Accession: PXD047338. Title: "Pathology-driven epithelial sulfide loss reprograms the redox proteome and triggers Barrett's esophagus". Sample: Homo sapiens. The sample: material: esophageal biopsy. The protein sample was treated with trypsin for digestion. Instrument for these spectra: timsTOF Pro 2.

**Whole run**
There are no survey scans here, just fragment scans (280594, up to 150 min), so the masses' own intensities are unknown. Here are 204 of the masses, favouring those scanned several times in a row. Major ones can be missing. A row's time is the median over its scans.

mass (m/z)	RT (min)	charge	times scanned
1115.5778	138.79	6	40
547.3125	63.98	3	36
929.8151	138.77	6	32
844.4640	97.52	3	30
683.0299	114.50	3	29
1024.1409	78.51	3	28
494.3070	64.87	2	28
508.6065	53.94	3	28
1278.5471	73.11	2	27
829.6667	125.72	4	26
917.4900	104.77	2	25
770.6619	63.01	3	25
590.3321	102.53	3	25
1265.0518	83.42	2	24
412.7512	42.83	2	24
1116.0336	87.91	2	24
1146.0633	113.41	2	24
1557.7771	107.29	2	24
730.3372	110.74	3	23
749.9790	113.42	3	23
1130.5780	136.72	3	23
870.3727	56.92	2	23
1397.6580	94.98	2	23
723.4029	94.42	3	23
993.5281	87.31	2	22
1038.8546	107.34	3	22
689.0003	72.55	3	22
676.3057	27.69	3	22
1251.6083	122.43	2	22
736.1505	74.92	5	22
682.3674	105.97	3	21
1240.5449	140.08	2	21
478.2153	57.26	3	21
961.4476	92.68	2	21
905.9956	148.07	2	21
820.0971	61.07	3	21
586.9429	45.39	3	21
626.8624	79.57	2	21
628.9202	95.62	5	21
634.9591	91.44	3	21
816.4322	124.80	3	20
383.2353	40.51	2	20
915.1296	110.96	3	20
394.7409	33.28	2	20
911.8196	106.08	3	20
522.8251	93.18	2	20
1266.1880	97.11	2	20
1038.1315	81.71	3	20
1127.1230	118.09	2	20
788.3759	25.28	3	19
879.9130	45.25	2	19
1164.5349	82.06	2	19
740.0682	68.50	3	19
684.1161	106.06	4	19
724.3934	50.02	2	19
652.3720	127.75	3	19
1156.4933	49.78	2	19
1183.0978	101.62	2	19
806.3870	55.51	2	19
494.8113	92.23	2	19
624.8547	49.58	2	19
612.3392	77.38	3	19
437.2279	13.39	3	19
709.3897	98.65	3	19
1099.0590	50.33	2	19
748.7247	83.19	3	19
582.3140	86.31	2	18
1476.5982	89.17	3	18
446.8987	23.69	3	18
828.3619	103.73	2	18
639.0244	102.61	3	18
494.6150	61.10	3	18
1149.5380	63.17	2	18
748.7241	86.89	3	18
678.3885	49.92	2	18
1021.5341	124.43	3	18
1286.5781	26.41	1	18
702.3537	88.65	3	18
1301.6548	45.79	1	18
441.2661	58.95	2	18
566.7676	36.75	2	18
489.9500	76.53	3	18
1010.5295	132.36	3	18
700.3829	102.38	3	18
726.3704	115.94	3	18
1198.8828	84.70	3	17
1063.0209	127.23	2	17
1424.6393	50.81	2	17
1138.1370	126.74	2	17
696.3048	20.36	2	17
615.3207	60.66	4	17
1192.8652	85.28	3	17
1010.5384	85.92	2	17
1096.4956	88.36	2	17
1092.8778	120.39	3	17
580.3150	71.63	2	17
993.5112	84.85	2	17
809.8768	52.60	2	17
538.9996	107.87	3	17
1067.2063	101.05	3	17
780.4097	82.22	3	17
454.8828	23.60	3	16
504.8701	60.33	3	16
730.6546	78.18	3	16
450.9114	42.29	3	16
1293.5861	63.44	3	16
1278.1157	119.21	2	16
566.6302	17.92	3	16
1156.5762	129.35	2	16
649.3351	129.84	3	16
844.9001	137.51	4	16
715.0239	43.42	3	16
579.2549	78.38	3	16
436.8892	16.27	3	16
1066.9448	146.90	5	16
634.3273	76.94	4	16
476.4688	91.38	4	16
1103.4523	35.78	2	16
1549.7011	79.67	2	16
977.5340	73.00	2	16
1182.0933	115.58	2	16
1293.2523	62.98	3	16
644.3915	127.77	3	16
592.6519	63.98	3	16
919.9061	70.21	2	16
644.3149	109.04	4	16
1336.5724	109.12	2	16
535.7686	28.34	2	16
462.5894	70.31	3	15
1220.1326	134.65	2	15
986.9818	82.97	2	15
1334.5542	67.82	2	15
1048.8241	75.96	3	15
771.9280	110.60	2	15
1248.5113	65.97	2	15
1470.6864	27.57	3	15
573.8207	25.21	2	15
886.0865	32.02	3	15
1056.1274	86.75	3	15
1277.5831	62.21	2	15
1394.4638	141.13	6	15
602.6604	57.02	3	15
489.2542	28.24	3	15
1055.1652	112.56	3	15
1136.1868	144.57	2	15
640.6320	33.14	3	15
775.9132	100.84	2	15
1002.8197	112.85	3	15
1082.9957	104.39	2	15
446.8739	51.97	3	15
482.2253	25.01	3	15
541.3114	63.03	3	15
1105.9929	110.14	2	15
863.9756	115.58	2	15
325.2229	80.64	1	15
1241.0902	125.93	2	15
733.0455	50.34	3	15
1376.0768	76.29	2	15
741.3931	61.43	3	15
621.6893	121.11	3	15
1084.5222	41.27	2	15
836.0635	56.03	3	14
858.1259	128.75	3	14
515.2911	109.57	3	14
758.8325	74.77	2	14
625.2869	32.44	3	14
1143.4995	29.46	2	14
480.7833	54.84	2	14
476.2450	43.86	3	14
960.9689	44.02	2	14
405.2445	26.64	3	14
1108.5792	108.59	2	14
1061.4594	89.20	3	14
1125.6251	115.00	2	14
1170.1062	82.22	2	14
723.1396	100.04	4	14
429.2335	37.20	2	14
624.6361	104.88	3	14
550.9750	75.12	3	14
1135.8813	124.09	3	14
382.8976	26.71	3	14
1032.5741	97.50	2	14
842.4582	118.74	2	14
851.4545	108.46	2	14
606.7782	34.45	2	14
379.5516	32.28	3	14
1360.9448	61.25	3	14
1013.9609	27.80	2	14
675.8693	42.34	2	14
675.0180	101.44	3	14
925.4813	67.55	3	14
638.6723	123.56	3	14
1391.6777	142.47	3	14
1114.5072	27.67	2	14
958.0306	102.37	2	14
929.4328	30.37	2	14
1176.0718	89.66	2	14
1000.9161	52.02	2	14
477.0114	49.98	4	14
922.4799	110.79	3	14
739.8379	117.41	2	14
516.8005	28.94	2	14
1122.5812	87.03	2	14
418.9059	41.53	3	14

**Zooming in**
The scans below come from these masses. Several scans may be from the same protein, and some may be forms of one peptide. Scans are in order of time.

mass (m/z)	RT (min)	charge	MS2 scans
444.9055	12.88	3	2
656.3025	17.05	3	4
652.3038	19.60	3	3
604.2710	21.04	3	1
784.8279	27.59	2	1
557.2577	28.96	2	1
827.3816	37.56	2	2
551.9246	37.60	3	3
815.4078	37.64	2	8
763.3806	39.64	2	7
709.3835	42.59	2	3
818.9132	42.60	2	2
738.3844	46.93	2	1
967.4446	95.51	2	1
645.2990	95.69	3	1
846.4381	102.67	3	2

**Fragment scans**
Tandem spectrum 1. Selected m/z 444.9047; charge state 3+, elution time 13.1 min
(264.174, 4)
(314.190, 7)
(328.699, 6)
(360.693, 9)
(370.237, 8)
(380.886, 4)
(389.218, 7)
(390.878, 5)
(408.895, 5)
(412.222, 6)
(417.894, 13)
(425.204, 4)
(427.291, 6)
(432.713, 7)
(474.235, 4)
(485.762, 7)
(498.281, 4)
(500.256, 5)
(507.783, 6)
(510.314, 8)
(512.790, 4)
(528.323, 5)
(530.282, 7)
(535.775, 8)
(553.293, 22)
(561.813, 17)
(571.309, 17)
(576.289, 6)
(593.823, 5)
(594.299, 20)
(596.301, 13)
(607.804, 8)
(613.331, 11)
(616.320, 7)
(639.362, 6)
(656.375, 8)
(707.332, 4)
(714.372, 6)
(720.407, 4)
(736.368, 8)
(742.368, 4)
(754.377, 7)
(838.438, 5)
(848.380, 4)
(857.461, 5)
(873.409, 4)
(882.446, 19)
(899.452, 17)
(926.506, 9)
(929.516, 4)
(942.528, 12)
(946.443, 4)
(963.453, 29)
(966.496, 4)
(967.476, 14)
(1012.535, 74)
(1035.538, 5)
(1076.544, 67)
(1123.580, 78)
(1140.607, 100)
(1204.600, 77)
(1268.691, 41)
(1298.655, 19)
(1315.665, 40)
Interpretation: KQLQDEM[Oxidation]LRR
Estimated confidence: secure
Other contenders: none close
From: Prelamin-A/C (LMNA, P02545)
Peak annotations: 314.190 y_2-NH3; 360.693 y_5²⁺; 370.237 b_3; 594.299 y_9-NH3²⁺; 596.301 b_5-NH3; 613.331 b_5; 656.375 y_5-CH4SO; 714.372 a_6; 742.368 b_6; 946.443 y_7-NH3; 963.453 y_7; 1076.544 y_8; 1140.607 y_9-CH4SO; 1204.600 y_9

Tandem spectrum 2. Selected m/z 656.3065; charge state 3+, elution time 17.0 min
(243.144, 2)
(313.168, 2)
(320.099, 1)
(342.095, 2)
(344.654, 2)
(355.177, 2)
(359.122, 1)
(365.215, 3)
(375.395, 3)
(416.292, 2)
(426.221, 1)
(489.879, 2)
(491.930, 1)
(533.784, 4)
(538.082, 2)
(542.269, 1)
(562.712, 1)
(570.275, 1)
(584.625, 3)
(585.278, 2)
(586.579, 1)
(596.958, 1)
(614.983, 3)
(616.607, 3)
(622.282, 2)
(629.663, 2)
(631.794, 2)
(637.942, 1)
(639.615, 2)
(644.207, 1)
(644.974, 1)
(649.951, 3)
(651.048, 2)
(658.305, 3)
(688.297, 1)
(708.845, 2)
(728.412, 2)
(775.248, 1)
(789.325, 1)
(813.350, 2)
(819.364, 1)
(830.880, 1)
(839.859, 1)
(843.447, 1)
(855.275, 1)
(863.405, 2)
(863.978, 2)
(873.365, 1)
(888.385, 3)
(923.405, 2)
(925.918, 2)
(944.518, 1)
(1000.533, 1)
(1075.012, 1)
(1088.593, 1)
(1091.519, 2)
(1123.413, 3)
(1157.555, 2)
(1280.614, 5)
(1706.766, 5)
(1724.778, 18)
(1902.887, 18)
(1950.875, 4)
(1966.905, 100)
Interpretation: no peptide assigned

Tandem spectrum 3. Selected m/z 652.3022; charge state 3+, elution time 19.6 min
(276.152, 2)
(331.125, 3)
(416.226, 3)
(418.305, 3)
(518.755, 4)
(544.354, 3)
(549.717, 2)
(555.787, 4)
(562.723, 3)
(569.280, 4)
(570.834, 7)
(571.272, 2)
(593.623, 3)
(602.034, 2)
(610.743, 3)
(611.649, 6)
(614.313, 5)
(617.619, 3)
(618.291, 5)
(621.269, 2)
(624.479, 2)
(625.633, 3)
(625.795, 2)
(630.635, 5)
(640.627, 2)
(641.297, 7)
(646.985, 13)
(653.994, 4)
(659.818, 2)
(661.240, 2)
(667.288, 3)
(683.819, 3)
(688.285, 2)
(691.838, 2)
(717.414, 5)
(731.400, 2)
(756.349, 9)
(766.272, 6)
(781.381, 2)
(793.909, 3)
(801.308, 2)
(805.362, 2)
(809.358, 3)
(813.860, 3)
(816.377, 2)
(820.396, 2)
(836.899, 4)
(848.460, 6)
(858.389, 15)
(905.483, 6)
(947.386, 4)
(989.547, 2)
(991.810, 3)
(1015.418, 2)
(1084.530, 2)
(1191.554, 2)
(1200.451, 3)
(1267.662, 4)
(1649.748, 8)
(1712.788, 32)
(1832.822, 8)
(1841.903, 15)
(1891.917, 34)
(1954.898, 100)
Interpretation: NKSNEDQSM[Oxidation]GNW[Trp->Kynurenin]QIKR
Estimated confidence: uncertain
Other contenders: none close
From: Prelamin-A/C (LMNA, P02545), if the peptide is right
Peak annotations: 416.226 y_6-NH3²⁺; 544.354 y_4; 625.795 y_10-NH3²⁺; 688.285 b_6; 691.838 y_11²⁺; 717.414 y_5-NH3; 756.349 y_12²⁺; 848.460 y_6; 905.483 y_7; 1712.788 y_14; 1954.898 prec

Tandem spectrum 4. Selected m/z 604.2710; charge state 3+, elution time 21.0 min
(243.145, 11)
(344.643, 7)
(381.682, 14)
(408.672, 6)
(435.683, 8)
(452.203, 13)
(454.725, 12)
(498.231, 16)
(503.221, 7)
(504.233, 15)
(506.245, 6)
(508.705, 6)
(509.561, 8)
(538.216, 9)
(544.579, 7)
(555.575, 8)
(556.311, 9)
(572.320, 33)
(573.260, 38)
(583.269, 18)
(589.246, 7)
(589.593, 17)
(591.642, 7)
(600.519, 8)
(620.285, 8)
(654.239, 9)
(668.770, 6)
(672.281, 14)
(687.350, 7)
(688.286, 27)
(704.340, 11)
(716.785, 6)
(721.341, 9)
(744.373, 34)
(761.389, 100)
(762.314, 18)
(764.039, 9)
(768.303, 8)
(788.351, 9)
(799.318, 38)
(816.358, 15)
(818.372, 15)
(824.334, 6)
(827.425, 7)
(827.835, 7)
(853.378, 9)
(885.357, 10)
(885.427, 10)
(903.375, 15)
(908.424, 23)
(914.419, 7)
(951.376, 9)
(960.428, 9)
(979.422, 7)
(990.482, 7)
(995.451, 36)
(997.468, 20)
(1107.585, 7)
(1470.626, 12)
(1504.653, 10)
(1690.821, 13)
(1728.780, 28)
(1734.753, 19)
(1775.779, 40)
Interpretation: NKSNEDQSM[Oxidation]GNW[Oxidation]QIK
Estimated confidence: outside chance
Other contenders: none close
From: Prelamin-A/C (LMNA, P02545), if the peptide is right
Peak annotations: 243.145 b_2; 344.643 b_6²⁺; 408.672 b_7²⁺; 454.725 y_7²⁺; 498.231 y_8²⁺; 572.320 y_4-H2O; 573.260 b_5; 687.350 y_5-NH3; 688.286 b_6; 744.373 y_6-NH3; 761.389 y_6; 788.351 a_7; 799.318 b_7-NH3; 816.358 b_7; 824.334 b_14-NH3²⁺; 885.357 b_8-H2O; 903.375 b_8; 908.424 y_7; 995.451 y_8; 1504.653 y_13-CH4SO

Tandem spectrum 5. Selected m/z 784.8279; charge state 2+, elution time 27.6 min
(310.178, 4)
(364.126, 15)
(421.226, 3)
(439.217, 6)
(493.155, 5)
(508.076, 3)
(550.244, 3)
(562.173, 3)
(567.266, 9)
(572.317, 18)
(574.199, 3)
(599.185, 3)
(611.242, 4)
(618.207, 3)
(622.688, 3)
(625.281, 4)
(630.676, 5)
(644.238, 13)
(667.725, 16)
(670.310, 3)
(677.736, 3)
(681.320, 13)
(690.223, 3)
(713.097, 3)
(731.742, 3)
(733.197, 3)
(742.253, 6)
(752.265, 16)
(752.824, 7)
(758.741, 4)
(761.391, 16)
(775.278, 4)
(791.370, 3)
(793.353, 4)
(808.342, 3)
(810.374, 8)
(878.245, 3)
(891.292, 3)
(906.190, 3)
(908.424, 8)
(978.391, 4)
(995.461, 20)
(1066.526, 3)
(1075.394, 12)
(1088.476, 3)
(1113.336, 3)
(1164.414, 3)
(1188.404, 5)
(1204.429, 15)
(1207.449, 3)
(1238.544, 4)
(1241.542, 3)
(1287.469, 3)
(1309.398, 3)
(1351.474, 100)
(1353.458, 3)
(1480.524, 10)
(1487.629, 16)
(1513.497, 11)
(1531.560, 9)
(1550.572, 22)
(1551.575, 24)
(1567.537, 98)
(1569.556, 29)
Interpretation: SNEDQSM[Oxidation]GNW[Oxidation]QIK
Estimated confidence: outside chance
Other contenders: none close
From: Prelamin-A/C (LMNA, P02545), if the peptide is right
Peak annotations: 572.317 y_4-H2O; 761.391 y_6; 908.424 y_7; 995.461 y_8; 1238.544 y_10

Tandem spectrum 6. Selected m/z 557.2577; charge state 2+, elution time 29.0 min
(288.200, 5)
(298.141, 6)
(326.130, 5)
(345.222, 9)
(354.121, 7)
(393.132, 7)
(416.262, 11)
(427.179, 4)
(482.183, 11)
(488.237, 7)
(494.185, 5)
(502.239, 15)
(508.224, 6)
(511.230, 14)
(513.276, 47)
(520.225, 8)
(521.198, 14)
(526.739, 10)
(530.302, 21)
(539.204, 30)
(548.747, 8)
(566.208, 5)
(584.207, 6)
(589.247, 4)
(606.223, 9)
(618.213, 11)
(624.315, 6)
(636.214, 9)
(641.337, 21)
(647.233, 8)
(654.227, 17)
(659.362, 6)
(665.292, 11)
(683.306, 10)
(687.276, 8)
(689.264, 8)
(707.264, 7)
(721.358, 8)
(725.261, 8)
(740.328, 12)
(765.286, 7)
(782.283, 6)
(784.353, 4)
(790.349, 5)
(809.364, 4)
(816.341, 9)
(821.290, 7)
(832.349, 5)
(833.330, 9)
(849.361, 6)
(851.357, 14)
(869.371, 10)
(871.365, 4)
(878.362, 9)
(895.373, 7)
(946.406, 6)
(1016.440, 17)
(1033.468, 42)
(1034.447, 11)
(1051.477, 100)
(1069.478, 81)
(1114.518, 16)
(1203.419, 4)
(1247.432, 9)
Interpretation: SLETENAGLR plus an aluminium ion in place of three protons (+23.958 Da), site not determined
Estimated confidence: probable
Other contenders: none close
From: Prelamin-A/C (LMNA, P02545)
Peak annotations: 288.200 y_2; 345.222 y_3; 416.262 y_4; 513.276 y_5-NH3; 530.302 y_5; 548.747 prec-NH3²⁺; 566.208 b_5-H2O; 584.207 b_5; 665.292 y_6-H2O; 683.306 y_6; 784.353 y_7; 895.373 y_8-H2O

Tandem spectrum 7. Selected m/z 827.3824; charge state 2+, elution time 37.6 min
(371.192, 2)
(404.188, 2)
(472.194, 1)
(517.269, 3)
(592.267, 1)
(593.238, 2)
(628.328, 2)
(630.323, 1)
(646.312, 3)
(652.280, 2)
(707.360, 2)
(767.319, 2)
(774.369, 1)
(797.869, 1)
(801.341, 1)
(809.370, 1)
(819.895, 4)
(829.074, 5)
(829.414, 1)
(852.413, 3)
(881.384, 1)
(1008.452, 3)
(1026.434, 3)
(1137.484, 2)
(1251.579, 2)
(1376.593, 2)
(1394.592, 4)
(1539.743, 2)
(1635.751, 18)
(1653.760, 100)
Interpretation: LQEKEDLQELNDR and an aluminium ion in place of three protons (+23.958 Da), position not fixed by the fragments
Estimated confidence: probable
Other contenders: none close
From: Prelamin-A/C (LMNA, P02545)
Peak annotations: 371.192 b_3; 404.188 y_3; 517.269 y_4; 628.328 b_5; 646.312 y_5; 767.319 b_6; 774.369 y_6; 1008.452 b_8; 1026.434 y_8; 1137.484 b_9; 1394.592 y_11-H2O; 1653.760 prec

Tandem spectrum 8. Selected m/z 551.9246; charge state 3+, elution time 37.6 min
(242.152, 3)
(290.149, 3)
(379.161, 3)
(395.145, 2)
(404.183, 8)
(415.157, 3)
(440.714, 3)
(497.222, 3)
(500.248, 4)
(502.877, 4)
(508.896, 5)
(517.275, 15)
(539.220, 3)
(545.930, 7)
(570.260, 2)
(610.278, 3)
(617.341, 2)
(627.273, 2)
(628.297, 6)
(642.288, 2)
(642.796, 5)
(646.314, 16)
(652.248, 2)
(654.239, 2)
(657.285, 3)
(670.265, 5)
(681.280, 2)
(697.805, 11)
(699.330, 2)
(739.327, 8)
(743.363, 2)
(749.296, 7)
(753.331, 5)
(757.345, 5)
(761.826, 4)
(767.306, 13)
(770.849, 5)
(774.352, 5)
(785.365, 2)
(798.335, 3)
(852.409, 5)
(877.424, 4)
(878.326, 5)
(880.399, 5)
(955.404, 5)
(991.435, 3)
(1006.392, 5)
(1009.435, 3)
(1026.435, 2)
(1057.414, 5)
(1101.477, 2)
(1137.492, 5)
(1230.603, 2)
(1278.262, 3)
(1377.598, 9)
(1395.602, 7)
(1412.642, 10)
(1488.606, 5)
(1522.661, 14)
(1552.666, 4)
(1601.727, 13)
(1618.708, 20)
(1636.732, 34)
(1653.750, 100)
The same neutral mass as scan 7, at another charge and at about the same time. The peaks in common include scan 7's b_6, b_9, y_3, y_4, y_5 and y_8.
Interpretation: LQEKEDLQELNDR with an aluminium ion in place of three protons (+23.958 Da); the site is not settled
Estimated confidence: probable
Other contenders: none close
From: Prelamin-A/C (LMNA, P02545)
Peak annotations: 242.152 b_2; 290.149 y_2; 404.183 y_3; 500.248 y_4-NH3; 517.275 y_4; 545.930 prec-H2O³⁺; 628.297 y_5-H2O; 642.288 y_10²⁺; 646.314 y_5; 697.805 y_11-H2O²⁺; 749.296 b_6-H2O; 757.345 y_6-NH3; 761.826 y_12-H2O²⁺; 767.306 b_6; 770.849 y_12²⁺; 852.409 a_7; 880.399 b_7; 991.435 b_8-NH3; 1009.435 y_8-NH3; 1026.435 y_8; 1137.492 b_9; 1395.602 y_11-NH3; 1412.642 y_11; 1522.661 y_12-H2O

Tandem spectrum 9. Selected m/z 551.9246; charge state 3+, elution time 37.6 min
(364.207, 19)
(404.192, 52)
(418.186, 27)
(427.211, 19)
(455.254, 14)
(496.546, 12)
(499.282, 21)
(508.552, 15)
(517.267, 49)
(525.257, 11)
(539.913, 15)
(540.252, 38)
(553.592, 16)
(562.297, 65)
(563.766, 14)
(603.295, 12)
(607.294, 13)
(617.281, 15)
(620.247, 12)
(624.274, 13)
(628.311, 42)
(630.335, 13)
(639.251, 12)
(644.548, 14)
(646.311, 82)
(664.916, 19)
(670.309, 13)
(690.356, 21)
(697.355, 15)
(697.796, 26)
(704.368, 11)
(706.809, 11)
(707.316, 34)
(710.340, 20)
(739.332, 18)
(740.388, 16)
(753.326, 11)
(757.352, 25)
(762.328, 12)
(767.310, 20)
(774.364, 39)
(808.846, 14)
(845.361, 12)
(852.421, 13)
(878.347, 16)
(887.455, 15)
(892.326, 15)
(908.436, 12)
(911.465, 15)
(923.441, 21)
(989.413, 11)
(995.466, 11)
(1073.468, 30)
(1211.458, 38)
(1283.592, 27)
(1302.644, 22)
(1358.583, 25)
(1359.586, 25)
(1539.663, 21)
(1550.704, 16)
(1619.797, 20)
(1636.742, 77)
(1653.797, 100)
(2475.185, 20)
Same precursor as scan 8 and at about the same time. A modification may sit on another residue here, which would move the fragments between the two sites. Recurring here: scan 8's b_6, y_3, y_4 and y_5.
Interpretation: LQEKEDLQELNDR, carrying an aluminium ion in place of three protons (+23.958 Da) at an undetermined site
Estimated confidence: probable
Other contenders: none close
From: Prelamin-A/C (LMNA, P02545)
Peak annotations: 404.192 y_3; 499.282 b_4; 517.267 y_4; 617.281 b_10-NH3²⁺; 628.311 y_5-H2O; 646.311 y_5; 697.796 y_11-H2O²⁺; 706.809 y_11²⁺; 757.352 y_6-NH3; 762.328 y_12-NH3²⁺; 767.310 b_6; 774.364 y_6; 887.455 y_7; 1283.592 y_10

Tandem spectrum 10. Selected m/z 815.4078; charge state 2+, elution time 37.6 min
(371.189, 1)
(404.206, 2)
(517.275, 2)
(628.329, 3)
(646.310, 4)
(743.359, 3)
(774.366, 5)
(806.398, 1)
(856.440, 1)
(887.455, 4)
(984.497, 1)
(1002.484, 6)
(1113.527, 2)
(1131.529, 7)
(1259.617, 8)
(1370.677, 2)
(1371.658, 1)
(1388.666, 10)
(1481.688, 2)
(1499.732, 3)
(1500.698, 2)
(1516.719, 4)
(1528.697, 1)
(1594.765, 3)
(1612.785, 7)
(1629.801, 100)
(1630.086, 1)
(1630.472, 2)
Relative to scan 7, the neutral mass is about 23.95 Da lighter. The peaks in common include that scan's b_3, b_5, y_4, y_5 and y_6. Moved by the same mass: that scan's b_6 to 743.359, b_8 to 984.497, b_9 to 1113.527, y_8 to 1002.484.
Interpretation: LQEKEDLQELNDR
Estimated confidence: secure
Other contenders: none close
From: Prelamin-A/C (LMNA, P02545)
Peak annotations: 371.189 b_3; 517.275 y_4; 628.329 b_5; 646.310 y_5; 743.359 b_6; 774.366 y_6; 806.398 prec-H2O²⁺; 856.440 b_7; 887.455 y_7; 984.497 b_8; 1002.484 y_8; 1113.527 b_9; 1131.529 y_9; 1259.617 y_10; 1370.677 y_11-H2O; 1371.658 y_11-NH3; 1388.666 y_11; 1516.719 y_12; 1629.801 prec

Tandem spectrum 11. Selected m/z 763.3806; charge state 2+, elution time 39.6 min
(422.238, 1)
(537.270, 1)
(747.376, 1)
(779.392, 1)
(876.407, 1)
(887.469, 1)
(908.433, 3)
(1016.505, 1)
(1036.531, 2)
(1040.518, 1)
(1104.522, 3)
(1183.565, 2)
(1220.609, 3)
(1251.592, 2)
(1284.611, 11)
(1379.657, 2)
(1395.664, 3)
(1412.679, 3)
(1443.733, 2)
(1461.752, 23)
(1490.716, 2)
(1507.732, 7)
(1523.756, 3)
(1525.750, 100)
Interpretation: LQTM[Oxidation]KEELDFQK
Estimated confidence: secure
Other contenders: none close
From: Prelamin-A/C (LMNA, P02545)
Peak annotations: 422.238 y_3; 537.270 y_4; 747.376 b_6; 779.392 y_6; 876.407 b_7; 908.433 y_7; 1036.531 y_8; 1040.518 b_9-CH4SO; 1104.522 b_9; 1183.565 y_9; 1220.609 y_10-CH4SO; 1251.592 b_10; 1284.611 y_10; 1379.657 b_11; 1412.679 y_11; 1525.750 prec

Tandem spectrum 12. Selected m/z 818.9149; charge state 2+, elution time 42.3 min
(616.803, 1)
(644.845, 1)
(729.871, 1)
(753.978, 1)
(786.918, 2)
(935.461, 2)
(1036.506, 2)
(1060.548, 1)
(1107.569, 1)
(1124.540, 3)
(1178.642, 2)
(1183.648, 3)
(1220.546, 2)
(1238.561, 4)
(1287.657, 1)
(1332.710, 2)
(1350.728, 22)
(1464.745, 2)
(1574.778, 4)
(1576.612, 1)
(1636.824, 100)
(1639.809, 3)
Interpretation: TALIN[Deamidated]STGEEVAM[Oxidation]RK
Estimated confidence: favoured
Other contenders: none close
From: Prelamin-A/C (LMNA, P02545), if the peptide is right
Peak annotations: 786.918 prec-CH4SO²⁺; 935.461 y_8; 1036.506 y_9; 1220.546 y_11-H2O; 1238.561 y_11; 1287.657 y_12-CH4SO; 1464.745 y_13; 1636.824 prec

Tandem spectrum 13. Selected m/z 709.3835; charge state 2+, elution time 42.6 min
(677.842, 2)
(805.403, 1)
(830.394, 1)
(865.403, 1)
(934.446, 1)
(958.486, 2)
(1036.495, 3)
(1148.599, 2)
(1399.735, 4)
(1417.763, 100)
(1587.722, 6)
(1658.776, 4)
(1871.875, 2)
Interpretation: LRITESEEVVSR
Estimated confidence: probable
Other contenders: none close
From: Prelamin-A/C (LMNA, P02545)
Peak annotations: 805.403 y_7; 934.446 y_8; 958.486 b_8; 1148.599 y_10; 1417.763 prec

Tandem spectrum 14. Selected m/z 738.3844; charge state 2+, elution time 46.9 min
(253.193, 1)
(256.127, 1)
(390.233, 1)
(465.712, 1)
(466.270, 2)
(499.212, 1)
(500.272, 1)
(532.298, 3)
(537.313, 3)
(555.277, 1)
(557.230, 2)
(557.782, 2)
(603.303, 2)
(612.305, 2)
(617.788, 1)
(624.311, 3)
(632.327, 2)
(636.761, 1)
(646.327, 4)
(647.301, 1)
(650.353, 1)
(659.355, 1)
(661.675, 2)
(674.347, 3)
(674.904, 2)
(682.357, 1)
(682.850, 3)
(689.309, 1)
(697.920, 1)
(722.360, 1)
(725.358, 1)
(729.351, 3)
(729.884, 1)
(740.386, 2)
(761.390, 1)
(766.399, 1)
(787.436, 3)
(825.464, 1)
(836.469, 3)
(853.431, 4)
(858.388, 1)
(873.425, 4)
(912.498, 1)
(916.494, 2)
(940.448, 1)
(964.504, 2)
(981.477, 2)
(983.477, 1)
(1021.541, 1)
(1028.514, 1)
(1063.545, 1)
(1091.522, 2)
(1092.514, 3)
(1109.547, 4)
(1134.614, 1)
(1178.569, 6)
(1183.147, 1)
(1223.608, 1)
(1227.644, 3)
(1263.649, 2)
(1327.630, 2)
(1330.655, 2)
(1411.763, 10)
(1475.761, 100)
Interpretation: LALDM[Oxidation]EIHAYRK
Estimated confidence: probable
Other contenders: none close
From: Prelamin-A/C (LMNA, P02545)
Peak annotations: 466.270 y_3; 537.313 y_4; 646.327 y_10²⁺; 689.309 b_6; 729.884 prec-NH3²⁺; 916.494 y_7; 1063.545 y_8; 1178.569 y_9; 1227.644 y_10-CH4SO; 1475.761 prec

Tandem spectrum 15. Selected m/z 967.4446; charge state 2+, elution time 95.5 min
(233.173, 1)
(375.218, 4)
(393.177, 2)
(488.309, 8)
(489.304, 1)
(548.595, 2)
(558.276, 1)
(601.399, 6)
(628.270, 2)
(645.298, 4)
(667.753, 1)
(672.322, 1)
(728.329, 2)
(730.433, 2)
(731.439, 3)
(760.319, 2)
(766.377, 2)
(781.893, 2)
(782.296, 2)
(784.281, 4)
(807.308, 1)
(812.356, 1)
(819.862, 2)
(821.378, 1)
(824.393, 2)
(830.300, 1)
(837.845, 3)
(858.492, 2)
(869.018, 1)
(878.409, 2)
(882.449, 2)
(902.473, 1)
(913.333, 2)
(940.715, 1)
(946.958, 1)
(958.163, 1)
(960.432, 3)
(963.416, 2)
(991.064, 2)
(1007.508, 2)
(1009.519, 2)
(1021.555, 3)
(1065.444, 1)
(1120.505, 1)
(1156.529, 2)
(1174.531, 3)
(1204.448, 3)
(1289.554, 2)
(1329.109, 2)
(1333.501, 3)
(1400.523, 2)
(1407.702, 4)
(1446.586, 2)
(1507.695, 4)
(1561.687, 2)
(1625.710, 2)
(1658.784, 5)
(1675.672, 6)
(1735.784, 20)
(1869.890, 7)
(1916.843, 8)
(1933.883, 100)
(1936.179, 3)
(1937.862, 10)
Interpretation: M[Oxidation]QQQLDEYQELLDIK with an aluminium ion in place of three protons (+23.958 Da) (unlocalised)
Estimated confidence: probable
Other contenders: none close
From: Prelamin-A/C (LMNA, P02545)
Peak annotations: 375.218 y_3; 488.309 y_4; 601.399 y_5; 628.270 b_5-NH3; 645.298 b_5; 730.433 y_6; 784.281 b_6; 821.378 y_13-NH3²⁺; 858.492 y_7; 913.333 b_7; 1021.555 y_8; 1204.448 b_9; 1333.501 b_10; 1446.586 b_11; 1658.784 y_13; 1933.883 prec

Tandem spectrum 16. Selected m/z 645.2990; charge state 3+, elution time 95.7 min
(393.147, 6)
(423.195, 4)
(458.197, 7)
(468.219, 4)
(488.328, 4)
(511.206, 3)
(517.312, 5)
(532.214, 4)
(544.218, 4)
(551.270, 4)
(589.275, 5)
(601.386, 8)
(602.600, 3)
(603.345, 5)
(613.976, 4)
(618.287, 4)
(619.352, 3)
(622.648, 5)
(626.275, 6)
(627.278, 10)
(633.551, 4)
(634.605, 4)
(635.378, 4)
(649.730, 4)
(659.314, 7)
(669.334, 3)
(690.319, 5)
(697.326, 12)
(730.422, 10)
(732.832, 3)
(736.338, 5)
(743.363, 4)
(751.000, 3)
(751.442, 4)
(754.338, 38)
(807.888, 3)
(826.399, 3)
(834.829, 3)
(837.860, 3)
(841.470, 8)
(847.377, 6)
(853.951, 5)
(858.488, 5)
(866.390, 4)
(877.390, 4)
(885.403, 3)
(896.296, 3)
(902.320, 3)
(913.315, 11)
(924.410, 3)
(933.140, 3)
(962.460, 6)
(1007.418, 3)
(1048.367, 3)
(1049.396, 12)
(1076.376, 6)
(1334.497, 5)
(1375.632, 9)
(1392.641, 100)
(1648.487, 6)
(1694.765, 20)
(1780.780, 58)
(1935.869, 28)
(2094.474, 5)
Interpretation: M[Oxidation]QQQLDEYQELLDIK + an aluminium ion in place of three protons (+23.958 Da) (site open)
Estimated confidence: uncertain
Other contenders: none close
From: Prelamin-A/C (LMNA, P02545), if the peptide is right
Peak annotations: 532.214 b_4; 601.386 y_5; 627.278 b_5-H2O; 730.422 y_6; 841.470 y_7-NH3; 858.488 y_7; 885.403 y_14-NH3²⁺; 896.296 b_7-NH3; 913.315 b_7; 1076.376 b_8

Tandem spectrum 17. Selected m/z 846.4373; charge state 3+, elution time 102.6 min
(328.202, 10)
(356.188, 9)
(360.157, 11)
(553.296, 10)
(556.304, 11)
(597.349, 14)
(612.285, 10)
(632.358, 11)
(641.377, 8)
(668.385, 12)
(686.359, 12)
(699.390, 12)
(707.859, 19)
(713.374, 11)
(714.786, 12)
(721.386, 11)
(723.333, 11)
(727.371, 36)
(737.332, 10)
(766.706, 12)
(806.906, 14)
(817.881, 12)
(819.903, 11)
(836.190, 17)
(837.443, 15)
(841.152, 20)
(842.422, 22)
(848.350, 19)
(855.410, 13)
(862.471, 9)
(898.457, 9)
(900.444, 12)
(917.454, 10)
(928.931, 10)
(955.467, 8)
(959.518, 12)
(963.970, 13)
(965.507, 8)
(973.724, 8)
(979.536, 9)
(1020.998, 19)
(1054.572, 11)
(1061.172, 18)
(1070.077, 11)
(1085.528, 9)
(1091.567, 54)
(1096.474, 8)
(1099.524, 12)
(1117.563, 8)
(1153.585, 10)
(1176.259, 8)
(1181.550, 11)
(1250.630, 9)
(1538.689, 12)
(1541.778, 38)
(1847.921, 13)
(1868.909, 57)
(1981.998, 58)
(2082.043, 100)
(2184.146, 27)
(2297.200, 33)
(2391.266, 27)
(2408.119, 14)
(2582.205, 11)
Interpretation: no confident match

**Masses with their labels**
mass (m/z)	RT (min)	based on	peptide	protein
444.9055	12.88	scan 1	KQLQDEM[Oxidation]LRR	LMNA
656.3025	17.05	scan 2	no label	-
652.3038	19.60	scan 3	NKSNEDQSM[Oxidation]GNW[Trp->Kynurenin]QIKR (only a guess)	LMNA, if the peptide is right
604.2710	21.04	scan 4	NKSNEDQSM[Oxidation]GNW[Oxidation]QIK (only a guess)	LMNA, if the peptide is right
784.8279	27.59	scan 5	SNEDQSM[Oxidation]GNW[Oxidation]QIK (only a guess)	LMNA, if the peptide is right
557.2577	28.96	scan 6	SLETENAGLR plus an aluminium ion in place of three protons (+23.958 Da), site not determined	LMNA
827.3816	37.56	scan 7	LQEKEDLQELNDR + an aluminium ion in place of three protons (+23.958 Da) (site open)	LMNA
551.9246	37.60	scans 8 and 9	LQEKEDLQELNDR + an aluminium ion in place of three protons (+23.958 Da) (site open)	LMNA
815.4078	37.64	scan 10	LQEKEDLQELNDR	LMNA
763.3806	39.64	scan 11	LQTM[Oxidation]KEELDFQK	LMNA
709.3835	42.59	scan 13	LRITESEEVVSR	LMNA
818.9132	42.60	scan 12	TALIN[Deamidated]STGEEVAM[Oxidation]RK (uncertain)	LMNA, if the peptide is right
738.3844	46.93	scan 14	LALDM[Oxidation]EIHAYRK	LMNA
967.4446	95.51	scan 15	M[Oxidation]QQQLDEYQELLDIK, carrying an aluminium ion in place of three protons (+23.958 Da) at an undetermined site	LMNA
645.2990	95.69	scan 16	M[Oxidation]QQQLDEYQELLDIK + an aluminium ion in place of three protons (+23.958 Da) (site open) (only a guess)	LMNA, if the peptide is right
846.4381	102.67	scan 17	no label	-

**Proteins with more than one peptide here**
- Scans 1, 6, 7, 8, 9, 10, 11, 13, 14 and 15: 7 peptides of Prelamin-A/C (LMNA, P02545). These scans cover residues 29-41, 51-72, 181-190, 197-208 and 352-378 of its 664 residues. Scans 3, 4, 5, 12 and 16 may belong here too.